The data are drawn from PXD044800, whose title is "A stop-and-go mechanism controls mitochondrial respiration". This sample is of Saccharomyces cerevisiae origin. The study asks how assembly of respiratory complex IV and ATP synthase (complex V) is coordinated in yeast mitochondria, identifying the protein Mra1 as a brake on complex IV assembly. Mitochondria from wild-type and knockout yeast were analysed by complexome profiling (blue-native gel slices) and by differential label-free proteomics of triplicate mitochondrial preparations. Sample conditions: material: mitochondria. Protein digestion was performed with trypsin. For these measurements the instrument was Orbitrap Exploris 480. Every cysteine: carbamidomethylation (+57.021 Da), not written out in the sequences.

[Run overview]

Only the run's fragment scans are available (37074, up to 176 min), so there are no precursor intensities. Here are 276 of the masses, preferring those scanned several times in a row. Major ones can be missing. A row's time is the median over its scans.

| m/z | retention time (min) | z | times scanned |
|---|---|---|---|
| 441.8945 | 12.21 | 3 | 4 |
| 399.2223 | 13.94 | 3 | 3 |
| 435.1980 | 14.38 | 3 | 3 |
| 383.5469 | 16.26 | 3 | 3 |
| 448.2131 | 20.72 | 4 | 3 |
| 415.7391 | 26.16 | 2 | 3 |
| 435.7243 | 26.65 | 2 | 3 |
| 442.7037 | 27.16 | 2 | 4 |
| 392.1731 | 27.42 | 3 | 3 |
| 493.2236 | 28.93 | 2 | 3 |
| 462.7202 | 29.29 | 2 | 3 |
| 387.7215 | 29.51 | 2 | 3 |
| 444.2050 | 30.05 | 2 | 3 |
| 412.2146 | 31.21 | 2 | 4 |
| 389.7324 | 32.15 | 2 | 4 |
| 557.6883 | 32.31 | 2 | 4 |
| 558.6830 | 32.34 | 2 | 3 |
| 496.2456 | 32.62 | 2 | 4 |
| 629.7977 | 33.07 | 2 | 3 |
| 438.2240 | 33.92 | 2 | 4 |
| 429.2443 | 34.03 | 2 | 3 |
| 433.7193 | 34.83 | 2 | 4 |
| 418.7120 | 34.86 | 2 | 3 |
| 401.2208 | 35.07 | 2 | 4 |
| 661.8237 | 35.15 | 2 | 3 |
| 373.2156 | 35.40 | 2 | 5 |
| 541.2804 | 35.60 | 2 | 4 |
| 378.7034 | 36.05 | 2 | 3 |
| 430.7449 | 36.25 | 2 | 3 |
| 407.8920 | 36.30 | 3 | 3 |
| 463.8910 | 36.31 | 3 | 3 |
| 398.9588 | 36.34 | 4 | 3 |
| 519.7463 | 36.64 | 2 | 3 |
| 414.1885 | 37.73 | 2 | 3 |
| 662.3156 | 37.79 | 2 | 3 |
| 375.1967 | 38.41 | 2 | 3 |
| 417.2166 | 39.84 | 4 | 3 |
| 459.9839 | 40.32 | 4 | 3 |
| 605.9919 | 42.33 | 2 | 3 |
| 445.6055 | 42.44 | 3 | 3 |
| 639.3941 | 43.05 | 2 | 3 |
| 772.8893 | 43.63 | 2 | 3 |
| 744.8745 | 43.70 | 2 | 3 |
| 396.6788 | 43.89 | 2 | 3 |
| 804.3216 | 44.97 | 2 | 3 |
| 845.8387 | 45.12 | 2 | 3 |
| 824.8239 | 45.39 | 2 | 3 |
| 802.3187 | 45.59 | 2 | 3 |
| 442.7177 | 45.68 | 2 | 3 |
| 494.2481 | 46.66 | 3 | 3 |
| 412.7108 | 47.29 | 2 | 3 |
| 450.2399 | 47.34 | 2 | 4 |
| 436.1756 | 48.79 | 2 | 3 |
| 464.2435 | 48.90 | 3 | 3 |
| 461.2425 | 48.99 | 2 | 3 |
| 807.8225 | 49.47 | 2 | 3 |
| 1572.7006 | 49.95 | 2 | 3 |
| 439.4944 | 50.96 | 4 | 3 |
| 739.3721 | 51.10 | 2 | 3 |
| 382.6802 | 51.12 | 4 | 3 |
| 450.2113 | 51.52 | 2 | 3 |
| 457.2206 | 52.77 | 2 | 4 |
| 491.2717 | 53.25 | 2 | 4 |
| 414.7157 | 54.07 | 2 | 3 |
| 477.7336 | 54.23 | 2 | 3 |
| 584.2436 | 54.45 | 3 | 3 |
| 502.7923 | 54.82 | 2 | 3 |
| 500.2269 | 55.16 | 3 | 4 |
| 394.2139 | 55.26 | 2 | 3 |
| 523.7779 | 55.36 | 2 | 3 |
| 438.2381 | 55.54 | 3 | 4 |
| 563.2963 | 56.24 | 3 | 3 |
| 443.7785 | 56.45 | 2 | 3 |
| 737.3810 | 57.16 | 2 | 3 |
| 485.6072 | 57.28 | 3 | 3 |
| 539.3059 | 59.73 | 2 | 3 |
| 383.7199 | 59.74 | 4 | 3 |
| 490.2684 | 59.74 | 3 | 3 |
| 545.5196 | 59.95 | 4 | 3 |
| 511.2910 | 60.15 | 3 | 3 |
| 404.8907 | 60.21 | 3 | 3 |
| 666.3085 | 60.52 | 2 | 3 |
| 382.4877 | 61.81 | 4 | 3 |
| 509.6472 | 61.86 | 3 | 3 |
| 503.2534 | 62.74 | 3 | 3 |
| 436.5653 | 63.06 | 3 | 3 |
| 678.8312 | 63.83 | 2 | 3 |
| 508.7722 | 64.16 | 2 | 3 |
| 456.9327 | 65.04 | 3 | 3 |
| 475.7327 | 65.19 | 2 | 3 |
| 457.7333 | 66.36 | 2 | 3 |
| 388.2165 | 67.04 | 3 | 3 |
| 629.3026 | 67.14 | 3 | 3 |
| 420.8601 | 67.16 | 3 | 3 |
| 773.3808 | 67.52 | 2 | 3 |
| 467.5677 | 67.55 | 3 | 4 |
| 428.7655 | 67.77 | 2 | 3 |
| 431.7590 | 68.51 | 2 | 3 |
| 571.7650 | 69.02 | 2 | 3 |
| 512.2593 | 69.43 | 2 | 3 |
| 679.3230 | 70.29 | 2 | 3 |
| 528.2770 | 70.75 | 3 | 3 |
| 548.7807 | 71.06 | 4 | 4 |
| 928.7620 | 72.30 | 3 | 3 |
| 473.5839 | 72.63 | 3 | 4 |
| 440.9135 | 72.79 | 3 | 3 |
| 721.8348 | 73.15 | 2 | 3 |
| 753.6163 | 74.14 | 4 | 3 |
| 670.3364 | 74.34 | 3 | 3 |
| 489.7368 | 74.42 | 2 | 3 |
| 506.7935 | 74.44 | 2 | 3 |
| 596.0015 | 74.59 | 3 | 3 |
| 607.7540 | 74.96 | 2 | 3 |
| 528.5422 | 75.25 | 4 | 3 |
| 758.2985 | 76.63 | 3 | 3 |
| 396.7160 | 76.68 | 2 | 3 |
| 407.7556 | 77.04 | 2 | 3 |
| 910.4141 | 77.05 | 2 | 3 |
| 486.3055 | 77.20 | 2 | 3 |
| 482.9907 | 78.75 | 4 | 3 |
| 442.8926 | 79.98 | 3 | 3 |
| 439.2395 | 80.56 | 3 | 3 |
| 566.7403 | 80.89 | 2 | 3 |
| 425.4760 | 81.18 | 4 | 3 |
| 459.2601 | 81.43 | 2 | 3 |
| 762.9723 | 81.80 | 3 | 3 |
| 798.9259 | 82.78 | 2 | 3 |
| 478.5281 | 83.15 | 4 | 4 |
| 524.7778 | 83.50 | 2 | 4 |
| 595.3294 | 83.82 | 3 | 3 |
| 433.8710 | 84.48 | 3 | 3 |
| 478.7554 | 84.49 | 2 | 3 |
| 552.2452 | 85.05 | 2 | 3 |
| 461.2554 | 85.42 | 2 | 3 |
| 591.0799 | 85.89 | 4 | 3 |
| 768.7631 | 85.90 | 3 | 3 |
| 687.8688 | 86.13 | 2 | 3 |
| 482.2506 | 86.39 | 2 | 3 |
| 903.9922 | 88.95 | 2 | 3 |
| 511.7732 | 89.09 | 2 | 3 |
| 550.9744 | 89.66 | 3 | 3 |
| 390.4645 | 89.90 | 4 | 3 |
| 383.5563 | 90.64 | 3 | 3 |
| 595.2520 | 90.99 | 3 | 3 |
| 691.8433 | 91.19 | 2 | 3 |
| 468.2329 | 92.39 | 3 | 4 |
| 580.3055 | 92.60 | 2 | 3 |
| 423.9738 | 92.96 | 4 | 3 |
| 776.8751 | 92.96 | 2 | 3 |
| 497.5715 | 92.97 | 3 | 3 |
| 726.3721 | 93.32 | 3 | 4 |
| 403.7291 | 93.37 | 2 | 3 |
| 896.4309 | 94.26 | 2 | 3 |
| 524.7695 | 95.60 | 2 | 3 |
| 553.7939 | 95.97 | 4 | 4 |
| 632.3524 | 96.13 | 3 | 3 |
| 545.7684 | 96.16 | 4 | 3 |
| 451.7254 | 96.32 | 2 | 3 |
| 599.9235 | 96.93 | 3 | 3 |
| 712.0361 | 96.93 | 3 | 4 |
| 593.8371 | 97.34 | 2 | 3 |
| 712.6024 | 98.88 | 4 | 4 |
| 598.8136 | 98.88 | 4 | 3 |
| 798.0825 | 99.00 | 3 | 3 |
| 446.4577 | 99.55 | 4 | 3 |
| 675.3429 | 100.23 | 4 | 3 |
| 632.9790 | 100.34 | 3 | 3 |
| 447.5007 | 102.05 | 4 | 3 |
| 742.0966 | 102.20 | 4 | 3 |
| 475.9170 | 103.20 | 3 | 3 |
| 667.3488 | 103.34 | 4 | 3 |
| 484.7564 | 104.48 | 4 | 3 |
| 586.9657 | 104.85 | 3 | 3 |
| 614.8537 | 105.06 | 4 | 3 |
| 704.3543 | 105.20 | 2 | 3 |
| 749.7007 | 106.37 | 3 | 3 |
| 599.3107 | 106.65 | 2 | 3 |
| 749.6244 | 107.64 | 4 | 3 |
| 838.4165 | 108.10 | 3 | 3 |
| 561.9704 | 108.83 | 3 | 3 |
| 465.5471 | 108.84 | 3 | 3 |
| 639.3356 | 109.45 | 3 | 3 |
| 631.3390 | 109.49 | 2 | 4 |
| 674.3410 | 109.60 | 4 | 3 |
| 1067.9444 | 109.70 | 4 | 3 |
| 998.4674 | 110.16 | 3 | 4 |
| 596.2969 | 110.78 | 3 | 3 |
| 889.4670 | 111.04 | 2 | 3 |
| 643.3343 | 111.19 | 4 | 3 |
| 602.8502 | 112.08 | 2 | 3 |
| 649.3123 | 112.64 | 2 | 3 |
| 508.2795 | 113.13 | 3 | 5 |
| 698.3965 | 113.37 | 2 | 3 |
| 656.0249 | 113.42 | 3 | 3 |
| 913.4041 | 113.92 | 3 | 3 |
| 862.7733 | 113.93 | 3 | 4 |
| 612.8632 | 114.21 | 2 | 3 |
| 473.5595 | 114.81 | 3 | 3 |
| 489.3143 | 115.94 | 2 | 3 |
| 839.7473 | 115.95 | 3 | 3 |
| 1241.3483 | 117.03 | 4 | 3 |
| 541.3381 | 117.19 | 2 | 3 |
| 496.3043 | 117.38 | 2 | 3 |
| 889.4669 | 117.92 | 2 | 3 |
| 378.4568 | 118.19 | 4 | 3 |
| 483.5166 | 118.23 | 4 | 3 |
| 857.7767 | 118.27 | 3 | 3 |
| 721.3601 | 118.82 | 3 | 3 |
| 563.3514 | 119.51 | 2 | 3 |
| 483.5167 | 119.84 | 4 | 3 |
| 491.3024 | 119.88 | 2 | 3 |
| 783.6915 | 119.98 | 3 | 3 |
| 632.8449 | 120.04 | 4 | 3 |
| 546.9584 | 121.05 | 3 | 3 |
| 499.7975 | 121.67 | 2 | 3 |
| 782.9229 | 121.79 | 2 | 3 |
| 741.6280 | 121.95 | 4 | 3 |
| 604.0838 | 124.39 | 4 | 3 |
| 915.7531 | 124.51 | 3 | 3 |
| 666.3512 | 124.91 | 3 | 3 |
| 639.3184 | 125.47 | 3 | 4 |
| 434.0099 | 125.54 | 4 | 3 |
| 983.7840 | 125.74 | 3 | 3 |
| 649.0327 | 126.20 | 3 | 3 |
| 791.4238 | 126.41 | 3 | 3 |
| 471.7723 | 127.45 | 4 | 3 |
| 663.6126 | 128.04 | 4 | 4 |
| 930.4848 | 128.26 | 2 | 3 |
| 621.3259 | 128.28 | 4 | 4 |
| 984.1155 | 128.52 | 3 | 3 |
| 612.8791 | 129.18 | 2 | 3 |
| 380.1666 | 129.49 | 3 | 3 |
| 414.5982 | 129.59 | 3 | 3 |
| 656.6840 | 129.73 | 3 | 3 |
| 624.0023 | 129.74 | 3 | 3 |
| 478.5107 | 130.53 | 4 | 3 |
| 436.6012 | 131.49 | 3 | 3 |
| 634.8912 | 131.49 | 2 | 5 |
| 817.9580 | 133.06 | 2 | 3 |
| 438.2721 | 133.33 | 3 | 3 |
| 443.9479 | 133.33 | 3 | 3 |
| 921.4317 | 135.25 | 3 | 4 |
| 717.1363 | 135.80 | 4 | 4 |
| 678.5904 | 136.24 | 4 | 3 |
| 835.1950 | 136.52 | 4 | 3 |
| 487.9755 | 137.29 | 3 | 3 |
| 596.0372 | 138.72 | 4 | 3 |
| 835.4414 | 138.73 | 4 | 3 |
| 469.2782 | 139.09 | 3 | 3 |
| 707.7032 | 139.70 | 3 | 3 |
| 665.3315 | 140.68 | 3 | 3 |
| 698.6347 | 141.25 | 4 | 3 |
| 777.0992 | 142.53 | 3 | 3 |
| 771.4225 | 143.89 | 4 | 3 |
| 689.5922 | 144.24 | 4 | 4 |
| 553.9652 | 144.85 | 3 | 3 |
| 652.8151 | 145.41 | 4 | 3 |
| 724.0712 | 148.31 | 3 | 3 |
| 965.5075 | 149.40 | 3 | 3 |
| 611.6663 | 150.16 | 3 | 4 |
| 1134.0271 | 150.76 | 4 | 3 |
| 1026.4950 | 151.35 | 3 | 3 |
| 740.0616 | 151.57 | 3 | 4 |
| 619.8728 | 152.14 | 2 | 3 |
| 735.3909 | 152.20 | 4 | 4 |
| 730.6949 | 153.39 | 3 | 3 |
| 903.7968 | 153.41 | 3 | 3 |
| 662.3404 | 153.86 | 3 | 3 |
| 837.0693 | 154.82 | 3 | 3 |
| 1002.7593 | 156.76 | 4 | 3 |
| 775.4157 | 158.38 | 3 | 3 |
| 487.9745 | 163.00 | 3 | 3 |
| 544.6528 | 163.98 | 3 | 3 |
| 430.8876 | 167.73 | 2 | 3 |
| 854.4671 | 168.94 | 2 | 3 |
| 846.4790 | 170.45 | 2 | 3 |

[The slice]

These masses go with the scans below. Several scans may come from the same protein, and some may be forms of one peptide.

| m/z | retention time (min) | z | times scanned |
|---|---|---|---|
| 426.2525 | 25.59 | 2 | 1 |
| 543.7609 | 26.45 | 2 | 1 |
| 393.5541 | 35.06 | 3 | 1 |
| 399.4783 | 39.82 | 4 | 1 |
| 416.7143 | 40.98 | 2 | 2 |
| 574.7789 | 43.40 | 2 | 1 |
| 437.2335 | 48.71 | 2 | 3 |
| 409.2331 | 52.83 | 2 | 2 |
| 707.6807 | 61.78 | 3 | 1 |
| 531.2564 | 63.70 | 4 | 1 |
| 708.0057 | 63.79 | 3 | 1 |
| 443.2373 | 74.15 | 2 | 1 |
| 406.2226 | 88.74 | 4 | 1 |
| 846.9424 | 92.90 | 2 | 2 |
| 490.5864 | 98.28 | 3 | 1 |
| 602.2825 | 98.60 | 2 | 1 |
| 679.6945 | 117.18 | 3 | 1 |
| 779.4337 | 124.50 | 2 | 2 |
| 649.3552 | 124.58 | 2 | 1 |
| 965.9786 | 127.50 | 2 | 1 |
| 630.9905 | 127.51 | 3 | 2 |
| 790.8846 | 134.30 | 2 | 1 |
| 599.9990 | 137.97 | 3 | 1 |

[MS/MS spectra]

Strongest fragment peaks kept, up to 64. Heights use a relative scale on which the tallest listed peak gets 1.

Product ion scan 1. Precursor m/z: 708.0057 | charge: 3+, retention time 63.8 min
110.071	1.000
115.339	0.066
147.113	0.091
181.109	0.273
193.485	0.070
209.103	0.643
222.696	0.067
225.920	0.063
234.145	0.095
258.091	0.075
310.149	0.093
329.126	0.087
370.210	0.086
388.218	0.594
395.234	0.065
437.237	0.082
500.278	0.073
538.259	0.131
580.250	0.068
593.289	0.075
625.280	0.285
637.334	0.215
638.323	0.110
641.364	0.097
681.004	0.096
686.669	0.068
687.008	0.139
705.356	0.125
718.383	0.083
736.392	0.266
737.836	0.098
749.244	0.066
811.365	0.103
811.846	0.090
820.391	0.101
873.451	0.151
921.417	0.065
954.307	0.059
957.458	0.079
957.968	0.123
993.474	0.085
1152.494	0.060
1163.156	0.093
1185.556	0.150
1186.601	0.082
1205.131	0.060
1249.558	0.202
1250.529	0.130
Peptide matches: {"HATEVVVHPCATN(+0.98)GM(+15.99)LPGSK": "near certain"}
Protein: Alpha-ketoglutarate dehydrogenase subunit 4, mitochondrial (YMR31, P19955)
Peak identities:
immonium H	110.071
b2	209.103
y4	388.218
y12++	625.280
a2	181.109
b7	736.392
b6	637.334
y12	1249.558
b8	873.451
y12-CH4SO	1185.556
parent-CH4SO+++ M+1	687.008
b5	538.259
y7	705.356
y18++ M+1	957.968
b15++	811.365
y8	820.391
b14++	737.836
y7-CH4SO	641.364
y2	234.145
b3	310.149
y1	147.113
PCA internal	329.126
y4-H2O	370.210
b7-H2O	718.383
b8++	437.237
y18++	957.458
PC internal	258.091
parent-CH4SO+++	686.669
y9	921.417
y11	1152.494

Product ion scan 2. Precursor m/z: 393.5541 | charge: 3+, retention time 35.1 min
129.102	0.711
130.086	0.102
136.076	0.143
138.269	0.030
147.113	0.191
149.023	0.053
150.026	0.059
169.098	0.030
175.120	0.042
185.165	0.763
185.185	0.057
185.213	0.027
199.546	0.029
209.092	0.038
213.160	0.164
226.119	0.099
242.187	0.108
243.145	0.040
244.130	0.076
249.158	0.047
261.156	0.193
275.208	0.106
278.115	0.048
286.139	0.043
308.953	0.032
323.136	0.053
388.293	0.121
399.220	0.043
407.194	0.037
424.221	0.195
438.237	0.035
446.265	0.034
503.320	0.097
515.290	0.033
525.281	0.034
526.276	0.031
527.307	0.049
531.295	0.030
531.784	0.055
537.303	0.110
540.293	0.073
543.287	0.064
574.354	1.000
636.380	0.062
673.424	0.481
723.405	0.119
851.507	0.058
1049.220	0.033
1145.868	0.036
Peptide matches: {"VNNKSVIYNK": "near certain"}
Protein: Cytochrome c oxidase subunit 1 (COX1, P00401)
Peak identities:
y1-H2O	129.102
y3	424.221
y2	261.156
y1	147.113
immonium Y	136.076
y6	723.405
y4	537.303
y1-NH3	130.086
y2-NH3	244.130
y9++	540.293
b5	543.287
y5	636.380
y7	851.507
y9-NH3++	531.784
y2-H2O	243.145
y3-NH3	407.194
b5-H2O	525.281
a5	515.290
y9-H2O++	531.295

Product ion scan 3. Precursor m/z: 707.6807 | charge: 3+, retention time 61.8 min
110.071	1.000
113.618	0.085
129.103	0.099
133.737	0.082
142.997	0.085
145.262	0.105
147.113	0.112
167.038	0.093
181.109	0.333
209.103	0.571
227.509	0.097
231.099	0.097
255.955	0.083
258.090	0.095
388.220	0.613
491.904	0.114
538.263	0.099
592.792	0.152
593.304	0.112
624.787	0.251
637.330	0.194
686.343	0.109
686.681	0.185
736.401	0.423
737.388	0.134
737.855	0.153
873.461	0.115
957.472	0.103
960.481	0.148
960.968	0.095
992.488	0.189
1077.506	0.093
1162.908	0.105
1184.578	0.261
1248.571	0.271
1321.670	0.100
Against scan 1, the neutral mass is about 0.97 Da lighter. Shared peaks include that scan's b2, b5, b6, b7, b8, y1 and y4. Shifted by that mass, divided by the ion's charge: that scan's y12 to 1248.571, y12++ to 624.787.
Peptide matches: {"HATEVVVHPCATNGM(+15.99)LPGSK": "very likely"}
Protein: Alpha-ketoglutarate dehydrogenase subunit 4, mitochondrial (YMR31, P19955)
Peak identities:
immonium H	110.071
y4	388.220
b2	209.103
b7	736.401
a2	181.109
y12	1248.571
y12-CH4SO	1184.578
y12++	624.787
b6	637.330
y19++	992.488
parent-CH4SO+++ M+1	686.681
y12-CH4SO++	592.792
b8	873.461
y1	147.113
parent-CH4SO+++	686.343
b5	538.263
y1-H2O	129.103
TE internal	231.099
PC internal	258.090

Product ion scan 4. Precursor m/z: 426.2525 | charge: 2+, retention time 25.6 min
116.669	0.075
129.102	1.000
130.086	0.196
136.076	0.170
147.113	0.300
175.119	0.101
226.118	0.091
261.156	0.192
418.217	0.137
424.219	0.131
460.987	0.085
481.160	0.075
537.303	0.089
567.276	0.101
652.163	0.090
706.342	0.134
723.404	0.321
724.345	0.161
Against scan 2, this peptide measures about 327.15 Da lighter. Recurring here: scan 2's y1, y2, y3, y4 and y6.
Peptide matches: {"KSVIYNK": "near certain"}
Protein: Cytochrome c oxidase subunit 1 (COX1, P00401)
Peak identities:
y1-H2O	129.102
y6	723.404
y1	147.113
y1-NH3	130.086
y2	261.156
immonium Y	136.076
y3	424.219
y4	537.303

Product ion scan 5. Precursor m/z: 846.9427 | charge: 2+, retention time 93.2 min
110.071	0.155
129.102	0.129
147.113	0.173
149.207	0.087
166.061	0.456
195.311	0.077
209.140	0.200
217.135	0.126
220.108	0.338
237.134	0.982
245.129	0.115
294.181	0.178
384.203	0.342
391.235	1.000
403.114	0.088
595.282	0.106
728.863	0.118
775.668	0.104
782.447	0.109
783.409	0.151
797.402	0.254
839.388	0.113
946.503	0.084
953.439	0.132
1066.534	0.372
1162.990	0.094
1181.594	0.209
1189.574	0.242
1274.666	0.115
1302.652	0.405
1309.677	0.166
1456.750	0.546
Peptide matches: {"VHFKDGVYENIPFK": "near certain"}
Protein: Cytochrome c oxidase subunit 8, mitochondrial (COX8, P04039)
Peak identities:
y3	391.235
b2	237.134
y12	1456.750
b11	1302.652
b3	384.203
y13++	797.402
b10	1189.574
y10	1181.594
a2	209.140
y2	294.181
y1	147.113
y11	1309.677
immonium H	110.071
b7	783.409
y1-H2O	129.102
PF-CO internal	217.135
y12++	728.863
PF internal	245.129
b10++	595.282

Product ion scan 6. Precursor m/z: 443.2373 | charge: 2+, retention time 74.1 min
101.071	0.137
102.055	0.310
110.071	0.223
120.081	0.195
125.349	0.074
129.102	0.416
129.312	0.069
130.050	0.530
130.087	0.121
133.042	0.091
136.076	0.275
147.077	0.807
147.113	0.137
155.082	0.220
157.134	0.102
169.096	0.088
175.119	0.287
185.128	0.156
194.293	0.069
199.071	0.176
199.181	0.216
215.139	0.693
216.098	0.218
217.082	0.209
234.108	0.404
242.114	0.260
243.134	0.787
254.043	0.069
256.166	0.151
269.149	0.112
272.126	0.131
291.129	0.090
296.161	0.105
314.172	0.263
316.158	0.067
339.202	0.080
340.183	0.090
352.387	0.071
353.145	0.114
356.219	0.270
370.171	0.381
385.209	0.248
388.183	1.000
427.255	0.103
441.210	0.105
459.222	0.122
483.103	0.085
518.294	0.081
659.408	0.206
Peptide matches: {"LELAAPGSQ": "near certain"}
Protein: Cytochrome c oxidase subunit 1 (COX1, P00401) (or a close relative)
Peak identities:
y4	388.183
y1	147.077
b2	243.134
a2	215.139
y1-NH3	130.050
y2	234.108
y4-H2O	370.171
immonium E	102.055
b3	356.219
ELA internal	314.172
PGS internal	242.114
ELAA internal	385.209
PG internal	155.082
y2-H2O	216.098
y2-NH3	217.082
LA internal	185.128
LAA internal	256.166
immonium Q	101.071
y5	459.222
y5-H2O	441.210
ELA-H2O internal	296.161
b4	427.255
LA-CO internal	157.134
y3	291.129
AP internal	169.096

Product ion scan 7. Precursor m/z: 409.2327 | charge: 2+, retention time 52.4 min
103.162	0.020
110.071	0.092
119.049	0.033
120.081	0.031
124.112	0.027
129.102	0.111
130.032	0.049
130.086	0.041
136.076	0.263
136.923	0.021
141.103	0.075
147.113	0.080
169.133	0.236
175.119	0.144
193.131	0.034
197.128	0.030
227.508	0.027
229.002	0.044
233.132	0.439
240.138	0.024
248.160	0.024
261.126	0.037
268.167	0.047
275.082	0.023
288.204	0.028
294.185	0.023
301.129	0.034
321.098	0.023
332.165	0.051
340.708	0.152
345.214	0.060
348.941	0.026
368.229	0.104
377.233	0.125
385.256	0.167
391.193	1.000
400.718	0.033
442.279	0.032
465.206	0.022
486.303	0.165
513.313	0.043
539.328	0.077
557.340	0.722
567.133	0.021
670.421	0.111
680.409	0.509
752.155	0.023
Peptide matches: {"M(+15.99)IATPIR": "near certain"}
Protein: Alpha-ketoglutarate dehydrogenase subunit 4, mitochondrial (YMR31, P19955)
Peak identities:
y5	557.340
a2	233.132
y3	385.256
y4	486.303
y1	175.119
parent-CH4SO++	377.233
y6	670.421
y3-NH3	368.229
y5-H2O	539.328
b3	332.165
b3-CH4SO	268.167
b2	261.126
parent-NH3++	400.718
b2-CH4SO	197.128
y2	288.204

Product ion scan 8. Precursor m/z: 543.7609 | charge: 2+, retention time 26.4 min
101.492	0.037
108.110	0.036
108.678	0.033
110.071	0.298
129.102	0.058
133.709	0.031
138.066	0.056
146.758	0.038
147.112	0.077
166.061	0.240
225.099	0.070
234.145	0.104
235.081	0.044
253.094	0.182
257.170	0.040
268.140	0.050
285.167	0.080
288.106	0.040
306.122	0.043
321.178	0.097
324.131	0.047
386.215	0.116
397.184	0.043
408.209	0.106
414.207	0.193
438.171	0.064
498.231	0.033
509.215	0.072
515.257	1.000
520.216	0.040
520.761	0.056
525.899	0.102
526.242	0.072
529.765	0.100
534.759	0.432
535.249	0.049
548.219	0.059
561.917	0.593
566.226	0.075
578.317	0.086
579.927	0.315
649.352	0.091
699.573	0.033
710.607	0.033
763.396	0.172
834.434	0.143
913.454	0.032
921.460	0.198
Peptide matches: {"(+27.99)-HSANAGLSSSK": "very likely"}
Protein: Alpha-ketoglutarate dehydrogenase subunit 4, mitochondrial (YMR31, P19955)
Peak identities:
parent-H2O++	534.759
immonium H	110.071
b1	166.061
y10	921.460
b2	253.094
y8	763.396
y9	834.434
y4	408.209
y2	234.145
y3	321.178
y7	649.352
y6	578.317
y1	147.112
b6	566.226
b5	509.215
a2	225.099
b4	438.171
b6-H2O	548.219
y1-H2O	129.102
a1	138.066
parent-NH3++	535.249
b3	324.131
b2-H2O	235.081
b3-H2O	306.122

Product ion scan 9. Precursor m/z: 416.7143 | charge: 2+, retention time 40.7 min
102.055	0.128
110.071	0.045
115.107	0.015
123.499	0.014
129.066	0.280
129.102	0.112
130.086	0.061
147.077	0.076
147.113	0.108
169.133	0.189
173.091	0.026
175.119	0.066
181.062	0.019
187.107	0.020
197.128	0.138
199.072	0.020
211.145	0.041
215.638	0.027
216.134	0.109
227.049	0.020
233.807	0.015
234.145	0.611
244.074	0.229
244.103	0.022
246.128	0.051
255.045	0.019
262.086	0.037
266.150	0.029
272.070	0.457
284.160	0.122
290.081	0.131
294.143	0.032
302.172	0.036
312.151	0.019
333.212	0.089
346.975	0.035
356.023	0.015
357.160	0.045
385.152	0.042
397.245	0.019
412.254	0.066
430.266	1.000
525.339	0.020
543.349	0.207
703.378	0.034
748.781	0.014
Peptide matches: {"ECIPVSK": "near certain"}
Protein: Alpha-ketoglutarate dehydrogenase subunit 4, mitochondrial (YMR31, P19955)
Peak identities:
y4	430.266
y2	234.145
b2-H2O	272.070
y5	543.349
PV-CO internal	169.133
PV internal	197.128
b2	290.081
a1	102.055
PVS internal	284.160
y1-H2O	129.102
y2-H2O	216.134
y1	147.113
y3	333.212
y4-H2O	412.254
y1-NH3	130.086
b3-H2O	385.152
IP internal	211.145
a2	262.086
y6	703.378
PVS-H2O internal	266.150
y4++	215.638
y5-H2O	525.339
VS internal	187.107
IPVS internal	397.245

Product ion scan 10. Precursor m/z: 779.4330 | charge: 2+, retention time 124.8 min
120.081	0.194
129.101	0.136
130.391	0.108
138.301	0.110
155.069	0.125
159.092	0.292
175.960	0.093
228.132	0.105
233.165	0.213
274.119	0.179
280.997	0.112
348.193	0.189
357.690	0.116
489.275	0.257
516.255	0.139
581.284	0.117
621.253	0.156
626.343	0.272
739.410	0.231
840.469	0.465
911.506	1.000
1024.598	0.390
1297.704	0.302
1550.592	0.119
Peptide matches: {"IFSWLATIHGGSIR": "near certain"}
Protein: Cytochrome c oxidase subunit 1 (COX1, P00401)
Peak identities:
y9	911.506
y8	840.469
y10	1024.598
y12	1297.704
immonium W	159.092
y6	626.343
y5	489.275
y7	739.410
a2	233.165
immonium F	120.081
b3	348.193
SW internal	274.119
b4-H2O	516.255

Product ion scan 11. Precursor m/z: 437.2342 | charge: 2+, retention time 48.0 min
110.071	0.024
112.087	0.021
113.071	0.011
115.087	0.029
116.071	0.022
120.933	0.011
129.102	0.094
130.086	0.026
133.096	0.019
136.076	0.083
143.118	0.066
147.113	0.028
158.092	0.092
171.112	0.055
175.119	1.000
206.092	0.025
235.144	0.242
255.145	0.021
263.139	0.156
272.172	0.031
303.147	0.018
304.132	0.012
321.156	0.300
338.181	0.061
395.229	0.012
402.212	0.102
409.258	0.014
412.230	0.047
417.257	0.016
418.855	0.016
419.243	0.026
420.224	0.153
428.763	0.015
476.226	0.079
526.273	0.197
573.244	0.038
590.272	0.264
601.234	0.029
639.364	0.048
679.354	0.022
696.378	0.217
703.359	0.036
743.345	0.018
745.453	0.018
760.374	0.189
Peptide matches: {"LGINGM(+15.99)PR": "near certain"}
Protein: Cytochrome c oxidase subunit 1 (COX1, P00401)
Peak identities:
y1	175.119
y5	590.272
y7-CH4SO	696.378
y5-CH4SO	526.273
y7	760.374
y1-NH3	158.092
y4	476.226
a2	143.118
b2	171.112
y4-CH4SO	412.230
y5-NH3	573.244
y6	703.359
y2	272.172
y2-NH3	255.145
immonium R-NH3	112.087
y7-NH3	743.345

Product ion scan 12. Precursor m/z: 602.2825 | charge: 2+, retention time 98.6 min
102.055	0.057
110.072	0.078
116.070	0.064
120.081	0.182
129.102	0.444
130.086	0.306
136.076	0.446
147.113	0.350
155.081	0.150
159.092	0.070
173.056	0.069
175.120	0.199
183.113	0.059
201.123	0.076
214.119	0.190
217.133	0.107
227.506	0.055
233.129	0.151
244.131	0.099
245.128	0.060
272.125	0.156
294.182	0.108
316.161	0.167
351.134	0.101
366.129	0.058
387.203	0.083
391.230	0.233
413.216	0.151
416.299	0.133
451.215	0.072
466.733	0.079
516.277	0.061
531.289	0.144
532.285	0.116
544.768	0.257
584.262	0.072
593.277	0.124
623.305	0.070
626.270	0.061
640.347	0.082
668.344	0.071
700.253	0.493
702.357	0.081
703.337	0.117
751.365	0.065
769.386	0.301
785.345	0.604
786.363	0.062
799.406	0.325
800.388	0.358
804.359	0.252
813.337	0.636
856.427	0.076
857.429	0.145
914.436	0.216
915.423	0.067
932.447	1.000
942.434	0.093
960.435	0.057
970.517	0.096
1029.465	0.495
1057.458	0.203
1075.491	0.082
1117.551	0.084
Relative to scan 5, this peptide measures about 489.32 Da lighter. Recurring here: scan 5's y1, y2 and y3. Moved by the same mass: scan 5's b10 to 700.253 (b6 here), b11 to 813.337 (b7 here).
Peptide matches: {"DGVYENIPFK, carrying a sodium ion in place of a proton (+21.982 Da) at an undetermined site": "very likely"}
Protein: Cytochrome c oxidase subunit 8, mitochondrial (COX8, P04039)
Peak identities:
y7	932.447
b7	813.337
a7	785.345
a9	1029.465
b6	700.253
immonium Y	136.076
y1-H2O	129.102
y1	147.113
y1-NH3	130.086
y6	769.386
y9++	544.768
y3	391.230
y7-H2O	914.436
b9	1057.458
immonium F	120.081
b3	272.125
parent-H2O++	593.277
y2	294.182
PF-CO internal	217.133
a3	244.131
y7++	466.733
b2	173.056
y7-NH3	915.423
y6-H2O	751.365
PF internal	245.128

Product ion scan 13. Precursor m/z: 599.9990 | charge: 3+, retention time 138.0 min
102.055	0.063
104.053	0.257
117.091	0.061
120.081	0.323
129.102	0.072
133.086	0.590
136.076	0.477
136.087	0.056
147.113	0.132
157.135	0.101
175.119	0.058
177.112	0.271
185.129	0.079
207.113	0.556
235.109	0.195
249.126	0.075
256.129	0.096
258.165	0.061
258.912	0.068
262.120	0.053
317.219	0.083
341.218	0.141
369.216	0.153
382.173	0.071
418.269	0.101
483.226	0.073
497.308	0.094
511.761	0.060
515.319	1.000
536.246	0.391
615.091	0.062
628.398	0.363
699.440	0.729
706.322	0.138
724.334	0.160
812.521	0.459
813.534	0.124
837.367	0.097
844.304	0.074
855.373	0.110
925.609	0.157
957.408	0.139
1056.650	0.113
Peptide matches: {"AYFTSATMIIAIPTGIK": "near certain"}
Protein: Cytochrome c oxidase subunit 1 (COX1, P00401) (or a close relative)
Peak identities:
y5	515.319
y7	699.440
a2	207.113
immonium Y	136.076
y8	812.521
y6	628.398
immonium F	120.081
immonium M	104.053
b2	235.109
b7-H2O	724.334
y9	925.609
IPTG internal	369.216
y7-H2O++	341.218
y1	147.113
y10	1056.650
b8-H2O	855.373
y4	418.269
IA-CO internal	157.135
PTG internal	256.129
y5-H2O	497.308
y3	317.219
IA internal	185.129
FT internal	249.126
b4	483.226
y1-H2O	129.102
b3	382.173
y5++	258.165

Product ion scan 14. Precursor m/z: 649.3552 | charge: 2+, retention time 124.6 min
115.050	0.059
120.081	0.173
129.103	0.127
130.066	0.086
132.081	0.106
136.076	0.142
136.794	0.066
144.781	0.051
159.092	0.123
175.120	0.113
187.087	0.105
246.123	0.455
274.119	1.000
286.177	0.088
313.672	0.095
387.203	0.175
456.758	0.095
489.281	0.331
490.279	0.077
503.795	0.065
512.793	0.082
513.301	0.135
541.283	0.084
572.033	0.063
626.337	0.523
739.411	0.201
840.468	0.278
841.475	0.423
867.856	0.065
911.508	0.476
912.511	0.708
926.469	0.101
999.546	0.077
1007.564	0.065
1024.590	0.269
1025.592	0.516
Compared with scan 10, the neutral mass is about 260.16 Da lighter. Shared peaks include scan 10's y5, y6, y8, y9 and y10.
Peptide matches: {"SWLATIHGGSIR": "near certain"}
Protein: Cytochrome c oxidase subunit 1 (COX1, P00401)
Peak identities:
b2	274.119
y6	626.337
y9	911.508
a2	246.123
y5	489.281
y8	840.468
y10	1024.590
b3	387.203
immonium W	159.092
y1	175.120
y6++	313.672
LAT internal	286.177
y10-NH3	1007.564
y10-H2O++	503.795
GG internal	115.050

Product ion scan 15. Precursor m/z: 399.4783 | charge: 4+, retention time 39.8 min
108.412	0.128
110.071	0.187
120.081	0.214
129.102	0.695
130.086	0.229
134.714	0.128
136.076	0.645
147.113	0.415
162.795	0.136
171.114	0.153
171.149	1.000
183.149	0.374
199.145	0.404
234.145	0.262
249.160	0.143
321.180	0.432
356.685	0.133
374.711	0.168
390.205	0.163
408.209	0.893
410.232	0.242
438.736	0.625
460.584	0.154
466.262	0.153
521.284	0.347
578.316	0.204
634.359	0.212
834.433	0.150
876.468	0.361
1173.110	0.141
Against scan 8, this peptide measures about 508.38 Da heavier. Shared peaks include scan 8's y1, y2, y3, y4, y6 and y9.
Peptide matches: {"VVPIKHSANAGLSSSK": "near certain"}
Protein: Alpha-ketoglutarate dehydrogenase subunit 4, mitochondrial (YMR31, P19955)
Peak identities:
a2	171.149
y4	408.209
y1-H2O	129.102
y3	321.180
y1	147.113
b2	199.145
y2	234.145
y1-NH3	130.086
y6	578.316
immonium H	110.071
y15++++	374.711
y14+++	466.262
GL internal	171.114
y9	834.433

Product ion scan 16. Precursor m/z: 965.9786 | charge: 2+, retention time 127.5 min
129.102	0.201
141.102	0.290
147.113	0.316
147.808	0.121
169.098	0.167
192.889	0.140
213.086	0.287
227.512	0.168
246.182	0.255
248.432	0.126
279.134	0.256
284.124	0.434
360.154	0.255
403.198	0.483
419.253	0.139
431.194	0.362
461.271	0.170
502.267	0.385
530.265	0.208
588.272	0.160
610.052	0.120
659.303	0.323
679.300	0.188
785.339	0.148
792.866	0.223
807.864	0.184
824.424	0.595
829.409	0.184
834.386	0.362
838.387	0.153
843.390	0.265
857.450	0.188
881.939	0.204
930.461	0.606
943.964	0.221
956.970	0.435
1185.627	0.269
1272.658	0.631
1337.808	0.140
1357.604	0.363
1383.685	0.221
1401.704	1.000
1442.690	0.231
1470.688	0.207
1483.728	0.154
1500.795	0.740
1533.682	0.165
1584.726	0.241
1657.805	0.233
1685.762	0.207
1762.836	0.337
Peptide matches: no reliable match

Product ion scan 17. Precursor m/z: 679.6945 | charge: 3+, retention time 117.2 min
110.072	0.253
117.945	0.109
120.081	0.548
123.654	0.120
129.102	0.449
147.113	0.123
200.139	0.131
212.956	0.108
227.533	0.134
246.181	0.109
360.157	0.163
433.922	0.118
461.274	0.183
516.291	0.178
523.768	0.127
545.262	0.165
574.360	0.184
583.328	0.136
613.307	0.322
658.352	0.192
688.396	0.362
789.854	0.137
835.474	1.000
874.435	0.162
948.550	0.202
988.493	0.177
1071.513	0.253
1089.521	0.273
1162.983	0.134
Peptide matches: {"KAPDFVESNTIFNLNTVK": "near certain"}
Protein: Cytochrome c oxidase subunit 1 (COX1, P00401)
Peak identities:
y7	835.474
immonium F	120.081
y1-H2O	129.102
y6	688.396
b10	1089.521
b10-H2O	1071.513
y8	948.550
b6	658.352
y5	574.360
y4	461.274
y9-H2O++	516.291
b9	988.493
b10++	545.262
PDF internal	360.157
b8	874.435
b2	200.139
y1	147.113
y2	246.181

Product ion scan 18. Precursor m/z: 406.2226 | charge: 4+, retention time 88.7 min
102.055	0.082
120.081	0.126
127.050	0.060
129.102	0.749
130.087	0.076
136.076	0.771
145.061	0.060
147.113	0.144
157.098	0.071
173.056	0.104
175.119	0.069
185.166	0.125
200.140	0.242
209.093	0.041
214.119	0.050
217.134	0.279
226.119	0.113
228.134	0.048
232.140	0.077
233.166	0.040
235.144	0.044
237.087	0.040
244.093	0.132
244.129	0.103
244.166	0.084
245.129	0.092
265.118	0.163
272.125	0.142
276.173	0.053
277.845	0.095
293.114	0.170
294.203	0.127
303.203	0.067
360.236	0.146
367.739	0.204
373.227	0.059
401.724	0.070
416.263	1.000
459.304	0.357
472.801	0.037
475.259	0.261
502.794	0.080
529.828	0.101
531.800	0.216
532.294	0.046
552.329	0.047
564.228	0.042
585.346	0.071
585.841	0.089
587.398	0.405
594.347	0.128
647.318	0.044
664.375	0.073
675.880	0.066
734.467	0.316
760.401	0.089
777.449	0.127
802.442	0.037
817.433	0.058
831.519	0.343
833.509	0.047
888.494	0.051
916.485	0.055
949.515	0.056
Against scan 12, the neutral mass is about 418.31 Da heavier. The peaks in common include scan 12's b2 and b3. Moved by the same mass, divided by the ion's charge: that scan's y7++ to 675.880 (y11++ here).
Peptide matches: {"DGVYENIPFKVKGR": "near certain"}
Protein: Cytochrome c oxidase subunit 8, mitochondrial (COX8, P04039)
Peak identities:
y7++	416.263
immonium Y	136.076
GV-CO internal	129.102
y5	587.398
y4	459.304
y7	831.519
y6	734.467
PF-CO internal	217.134
NI-CO internal	200.140
y6++	367.739
YE internal	293.114
YE-CO internal	265.118
y3	360.236
b3	272.125
EN internal	244.093
y10++	594.347
y5++	294.203
immonium F	120.081
b2	173.056
a3	244.129
y9++	529.828
y7+++	277.845
PF internal	245.129
y10-NH3++	585.841
immonium E	102.055
y2	232.140
GV internal	157.098
y10-H2O++	585.346
parent-H2O++++	401.724
y1	175.119
y11++	675.880
a2	145.061
FK internal	276.173
NI internal	228.134
b5	564.228
y8++	472.801

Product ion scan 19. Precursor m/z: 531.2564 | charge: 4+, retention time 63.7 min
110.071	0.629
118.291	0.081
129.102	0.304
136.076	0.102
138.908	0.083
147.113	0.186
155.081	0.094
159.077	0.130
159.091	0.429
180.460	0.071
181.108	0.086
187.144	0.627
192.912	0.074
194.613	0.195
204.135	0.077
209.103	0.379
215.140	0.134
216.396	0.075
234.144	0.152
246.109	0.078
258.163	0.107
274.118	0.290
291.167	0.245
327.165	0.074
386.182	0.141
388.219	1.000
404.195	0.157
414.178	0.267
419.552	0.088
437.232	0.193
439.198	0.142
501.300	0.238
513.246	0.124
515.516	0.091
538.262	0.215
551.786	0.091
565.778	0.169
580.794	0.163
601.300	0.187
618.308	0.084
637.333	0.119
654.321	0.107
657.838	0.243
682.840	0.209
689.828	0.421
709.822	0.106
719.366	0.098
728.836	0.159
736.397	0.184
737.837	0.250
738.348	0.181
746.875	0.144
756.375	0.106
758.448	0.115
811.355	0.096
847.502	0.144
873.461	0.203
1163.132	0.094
Same neutral mass as scan 1, at another charge and at about the same time. Shared peaks include scan 1's b7, b8, b8++, b14++, b15++, y1, y2 and y4.
Peptide matches: {"HATEVVVHPCATN(+0.98)GM(+15.99)LPGSK": "very likely"}
Protein: Alpha-ketoglutarate dehydrogenase subunit 4, mitochondrial (YMR31, P19955)
Peak identities:
y4	388.219
immonium H	110.071
b2	209.103
y1-H2O	129.102
b14++	737.837
y3	291.167
y5	501.300
b5	538.262
b8	873.461
y4++	194.613
b8++	437.232
b11++	601.300
y1	147.113
b7	736.397
b10++	565.778
b14-H2O++	728.836
y2	234.144
b4	439.198
b6	637.333
b15++	811.355
PG internal	155.081
a2	181.108

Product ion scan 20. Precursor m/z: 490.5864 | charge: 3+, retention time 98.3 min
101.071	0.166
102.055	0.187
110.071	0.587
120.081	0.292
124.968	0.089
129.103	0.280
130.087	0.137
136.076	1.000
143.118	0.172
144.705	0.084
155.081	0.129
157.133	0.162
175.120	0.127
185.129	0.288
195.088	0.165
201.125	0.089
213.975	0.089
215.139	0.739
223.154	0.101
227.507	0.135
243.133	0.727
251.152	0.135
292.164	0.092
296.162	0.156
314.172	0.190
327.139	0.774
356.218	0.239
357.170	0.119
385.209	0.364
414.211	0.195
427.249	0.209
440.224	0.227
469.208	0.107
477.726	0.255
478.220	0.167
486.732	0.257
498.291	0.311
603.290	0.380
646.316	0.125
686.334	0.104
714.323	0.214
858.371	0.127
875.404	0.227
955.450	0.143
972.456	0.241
Against scan 6, the neutral mass is about 584.28 Da heavier. Shared peaks include that scan's b2, b3 and b4. Shifted by that mass: that scan's y3 to 875.404 (y8 here), y4 to 972.456 (y9 here).
Peptide matches: {"LELAAPGSQYLHGN": "near certain"}
Protein: Cytochrome c oxidase subunit 1 (COX1, P00401) (or a close relative)
Peak identities:
immonium Y	136.076
y3	327.139
a2	215.139
b2	243.133
immonium H	110.071
y5	603.290
ELAA internal	385.209
b5	498.291
LA internal	185.129
y9++	486.732
y9-H2O++	477.726
y9	972.456
b3	356.218
y8	875.404
y4	440.224
y6-NH3	714.323
b4	427.249
YLH internal	414.211
ELA internal	314.172
immonium E	102.055
y9-NH3++	478.220
immonium Q	101.071
HG internal	195.088
LA-CO internal	157.133
ELA-H2O internal	296.162
LH internal	251.152
PG internal	155.081
y8-NH3	858.371
PGSQYL internal	646.316
LH-CO internal	223.154

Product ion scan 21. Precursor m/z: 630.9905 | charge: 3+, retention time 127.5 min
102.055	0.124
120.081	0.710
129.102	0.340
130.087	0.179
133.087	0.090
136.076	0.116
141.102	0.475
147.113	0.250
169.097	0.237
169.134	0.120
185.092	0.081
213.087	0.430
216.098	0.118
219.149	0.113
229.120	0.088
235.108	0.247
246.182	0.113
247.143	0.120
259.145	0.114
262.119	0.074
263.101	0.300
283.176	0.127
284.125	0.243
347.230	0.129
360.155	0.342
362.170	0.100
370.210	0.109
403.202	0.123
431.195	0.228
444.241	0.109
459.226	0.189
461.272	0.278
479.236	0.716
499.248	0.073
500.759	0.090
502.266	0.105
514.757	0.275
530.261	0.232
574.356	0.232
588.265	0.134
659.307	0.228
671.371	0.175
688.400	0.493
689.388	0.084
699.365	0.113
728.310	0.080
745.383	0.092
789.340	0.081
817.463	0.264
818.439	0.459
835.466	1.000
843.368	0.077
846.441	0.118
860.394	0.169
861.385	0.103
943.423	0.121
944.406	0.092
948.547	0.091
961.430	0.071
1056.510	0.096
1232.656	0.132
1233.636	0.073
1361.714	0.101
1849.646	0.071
Relative to scan 17, the neutral mass is about 146.11 Da lighter. Recurring here: scan 17's y1, y2, y4, y5, y6, y7 and y8. Shifted by that mass: scan 17's b10 to 943.423 (b9 here).
Peptide matches: {"APDFVESNT(-18.01)IFNLNTVK": "toss-up", "APDFVES(-18.01)NTIFNLNTVK": "long shot"}
Protein: Cytochrome c oxidase subunit 1 (COX1, P00401), if the peptide is right
Peak identities, taking the likeliest candidate:
y7	835.466
immonium F	120.081
y6	688.400
a2	141.102
y7-NH3	818.439
PD internal	213.087
PDF internal	360.155
y1-H2O	129.102
y4	461.272
y7-H2O	817.463
y1	147.113
b3	284.125
b2	169.097
y5	574.356
b5	530.261
b4	431.195
b6	659.307
PDFV internal	459.226
y1-NH3	130.087
y6-NH3	671.371
b8	860.394
PDFVE internal	588.265
y11	1232.656
y3	347.230
immonium E	102.055
a4	403.202
b9	943.423
FV internal	247.143
NT internal	216.098
FV-CO internal	219.149
y2	246.182
y4-NH3	444.241
a5	502.266
y12	1361.714
DFV internal	362.170
b10	1056.510
y8	948.547
VE internal	229.120
PD-CO internal	185.092
b8-NH3	843.368
FN internal	262.119

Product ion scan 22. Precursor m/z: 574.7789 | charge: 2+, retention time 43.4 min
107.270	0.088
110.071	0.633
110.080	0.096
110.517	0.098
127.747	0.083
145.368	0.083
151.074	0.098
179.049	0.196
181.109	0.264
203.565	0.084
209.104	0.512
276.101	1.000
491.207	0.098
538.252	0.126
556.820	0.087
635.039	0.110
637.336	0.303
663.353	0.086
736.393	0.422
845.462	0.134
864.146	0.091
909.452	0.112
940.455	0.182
Against scan 3, this peptide measures about 972.48 Da lighter. Recurring here: that scan's b2, b5, b6 and b7. Shifted by that mass: scan 3's y12 to 276.101 (y2 here).
Peptide matches: {"HATEVVVHPC": "near certain"}
Protein: Alpha-ketoglutarate dehydrogenase subunit 4, mitochondrial (YMR31, P19955)
Peak identities:
y2	276.101
immonium H	110.071
b2	209.104
b7	736.393
b6	637.336
a2	181.109
y1	179.049
y8	940.455
b5	538.252

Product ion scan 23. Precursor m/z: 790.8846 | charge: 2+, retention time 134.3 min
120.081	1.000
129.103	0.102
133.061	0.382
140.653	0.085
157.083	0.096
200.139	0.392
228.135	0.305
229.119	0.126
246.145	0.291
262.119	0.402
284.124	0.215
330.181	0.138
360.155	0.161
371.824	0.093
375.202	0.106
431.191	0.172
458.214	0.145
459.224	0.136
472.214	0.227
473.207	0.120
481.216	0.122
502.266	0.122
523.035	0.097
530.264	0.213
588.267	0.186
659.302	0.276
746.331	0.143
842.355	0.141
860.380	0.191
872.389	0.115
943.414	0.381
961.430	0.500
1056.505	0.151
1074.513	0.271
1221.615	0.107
Peptide matches: {"APDFVESNTIFNLN": "near certain"}
Protein: Cytochrome c oxidase subunit 1 (COX1, P00401)
Peak identities:
immonium F	120.081
b9	961.430
FN internal	262.119
y1	133.061
b9-H2O	943.414
y2-H2O	228.135
y2	246.145
b6	659.302
b10	1074.513
b3	284.124
b5	530.264
b8	860.380
PDFVE internal	588.267
b4	431.191
PDF internal	360.155
b10-H2O	1056.505
b7	746.331
PDFV internal	459.224
y2-NH3	229.119
a5	502.266
IFN internal	375.202

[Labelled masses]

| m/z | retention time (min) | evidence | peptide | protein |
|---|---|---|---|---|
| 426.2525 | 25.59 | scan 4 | KSVIYNK | COX1 |
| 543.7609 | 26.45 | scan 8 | (+27.99)-HSANAGLSSSK | YMR31 |
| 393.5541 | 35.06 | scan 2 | VNNKSVIYNK | COX1 |
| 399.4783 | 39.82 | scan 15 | VVPIKHSANAGLSSSK | YMR31 |
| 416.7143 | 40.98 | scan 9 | ECIPVSK | YMR31 |
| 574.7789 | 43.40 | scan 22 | HATEVVVHPC | YMR31 |
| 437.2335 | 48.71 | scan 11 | LGINGM(+15.99)PR | COX1 |
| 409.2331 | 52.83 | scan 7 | M(+15.99)IATPIR | YMR31 |
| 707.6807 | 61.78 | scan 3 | HATEVVVHPCATNGM(+15.99)LPGSK | YMR31 |
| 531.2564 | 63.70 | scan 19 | HATEVVVHPCATN(+0.98)GM(+15.99)LPGSK | YMR31 |
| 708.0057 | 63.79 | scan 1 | HATEVVVHPCATN(+0.98)GM(+15.99)LPGSK | YMR31 |
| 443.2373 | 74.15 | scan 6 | LELAAPGSQ | COX1 (or a close relative) |
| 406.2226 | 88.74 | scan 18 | DGVYENIPFKVKGR | COX8 |
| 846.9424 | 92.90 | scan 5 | VHFKDGVYENIPFK | COX8 |
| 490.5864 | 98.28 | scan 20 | LELAAPGSQYLHGN | COX1 (or a close relative) |
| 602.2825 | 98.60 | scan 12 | DGVYENIPFK plus a sodium ion in place of a proton (+21.982 Da), site not determined | COX8 |
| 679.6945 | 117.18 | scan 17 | KAPDFVESNTIFNLNTVK | COX1 |
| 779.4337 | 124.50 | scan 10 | IFSWLATIHGGSIR | COX1 |
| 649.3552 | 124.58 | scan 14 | SWLATIHGGSIR | COX1 |
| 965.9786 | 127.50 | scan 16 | unknown | - |
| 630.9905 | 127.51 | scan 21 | APDFVESNT(-18.01)IFNLNTVK (uncertain) | COX1, if the peptide is right |
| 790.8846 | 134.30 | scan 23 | APDFVESNTIFNLN | COX1 |
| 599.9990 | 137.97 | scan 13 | AYFTSATMIIAIPTGIK | COX1 (or a close relative) |

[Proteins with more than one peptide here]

- Scans 1, 3, 7, 8, 9, 15, 19 and 22: 6 peptides of Alpha-ketoglutarate dehydrogenase subunit 4, mitochondrial (YMR31, P19955). These scans cover residues 1-7, 29-55 and 65-80 of its 123 residues.
- Scans 2, 4, 6, 10, 11, 13, 14, 17, 20 and 23: 10 peptides of Cytochrome c oxidase subunit 1 (COX1, P00401). These scans cover residues 38-51, 303-333, 431-438 and 484-510 of its 534 residues. 3 of the peptides could also come from a close relative. Scan 21 may belong here too.
- Scans 5, 12 and 18: 3 peptides of Cytochrome c oxidase subunit 8, mitochondrial (COX8, P04039). These scans cover residues 28-45 of its 78 residues.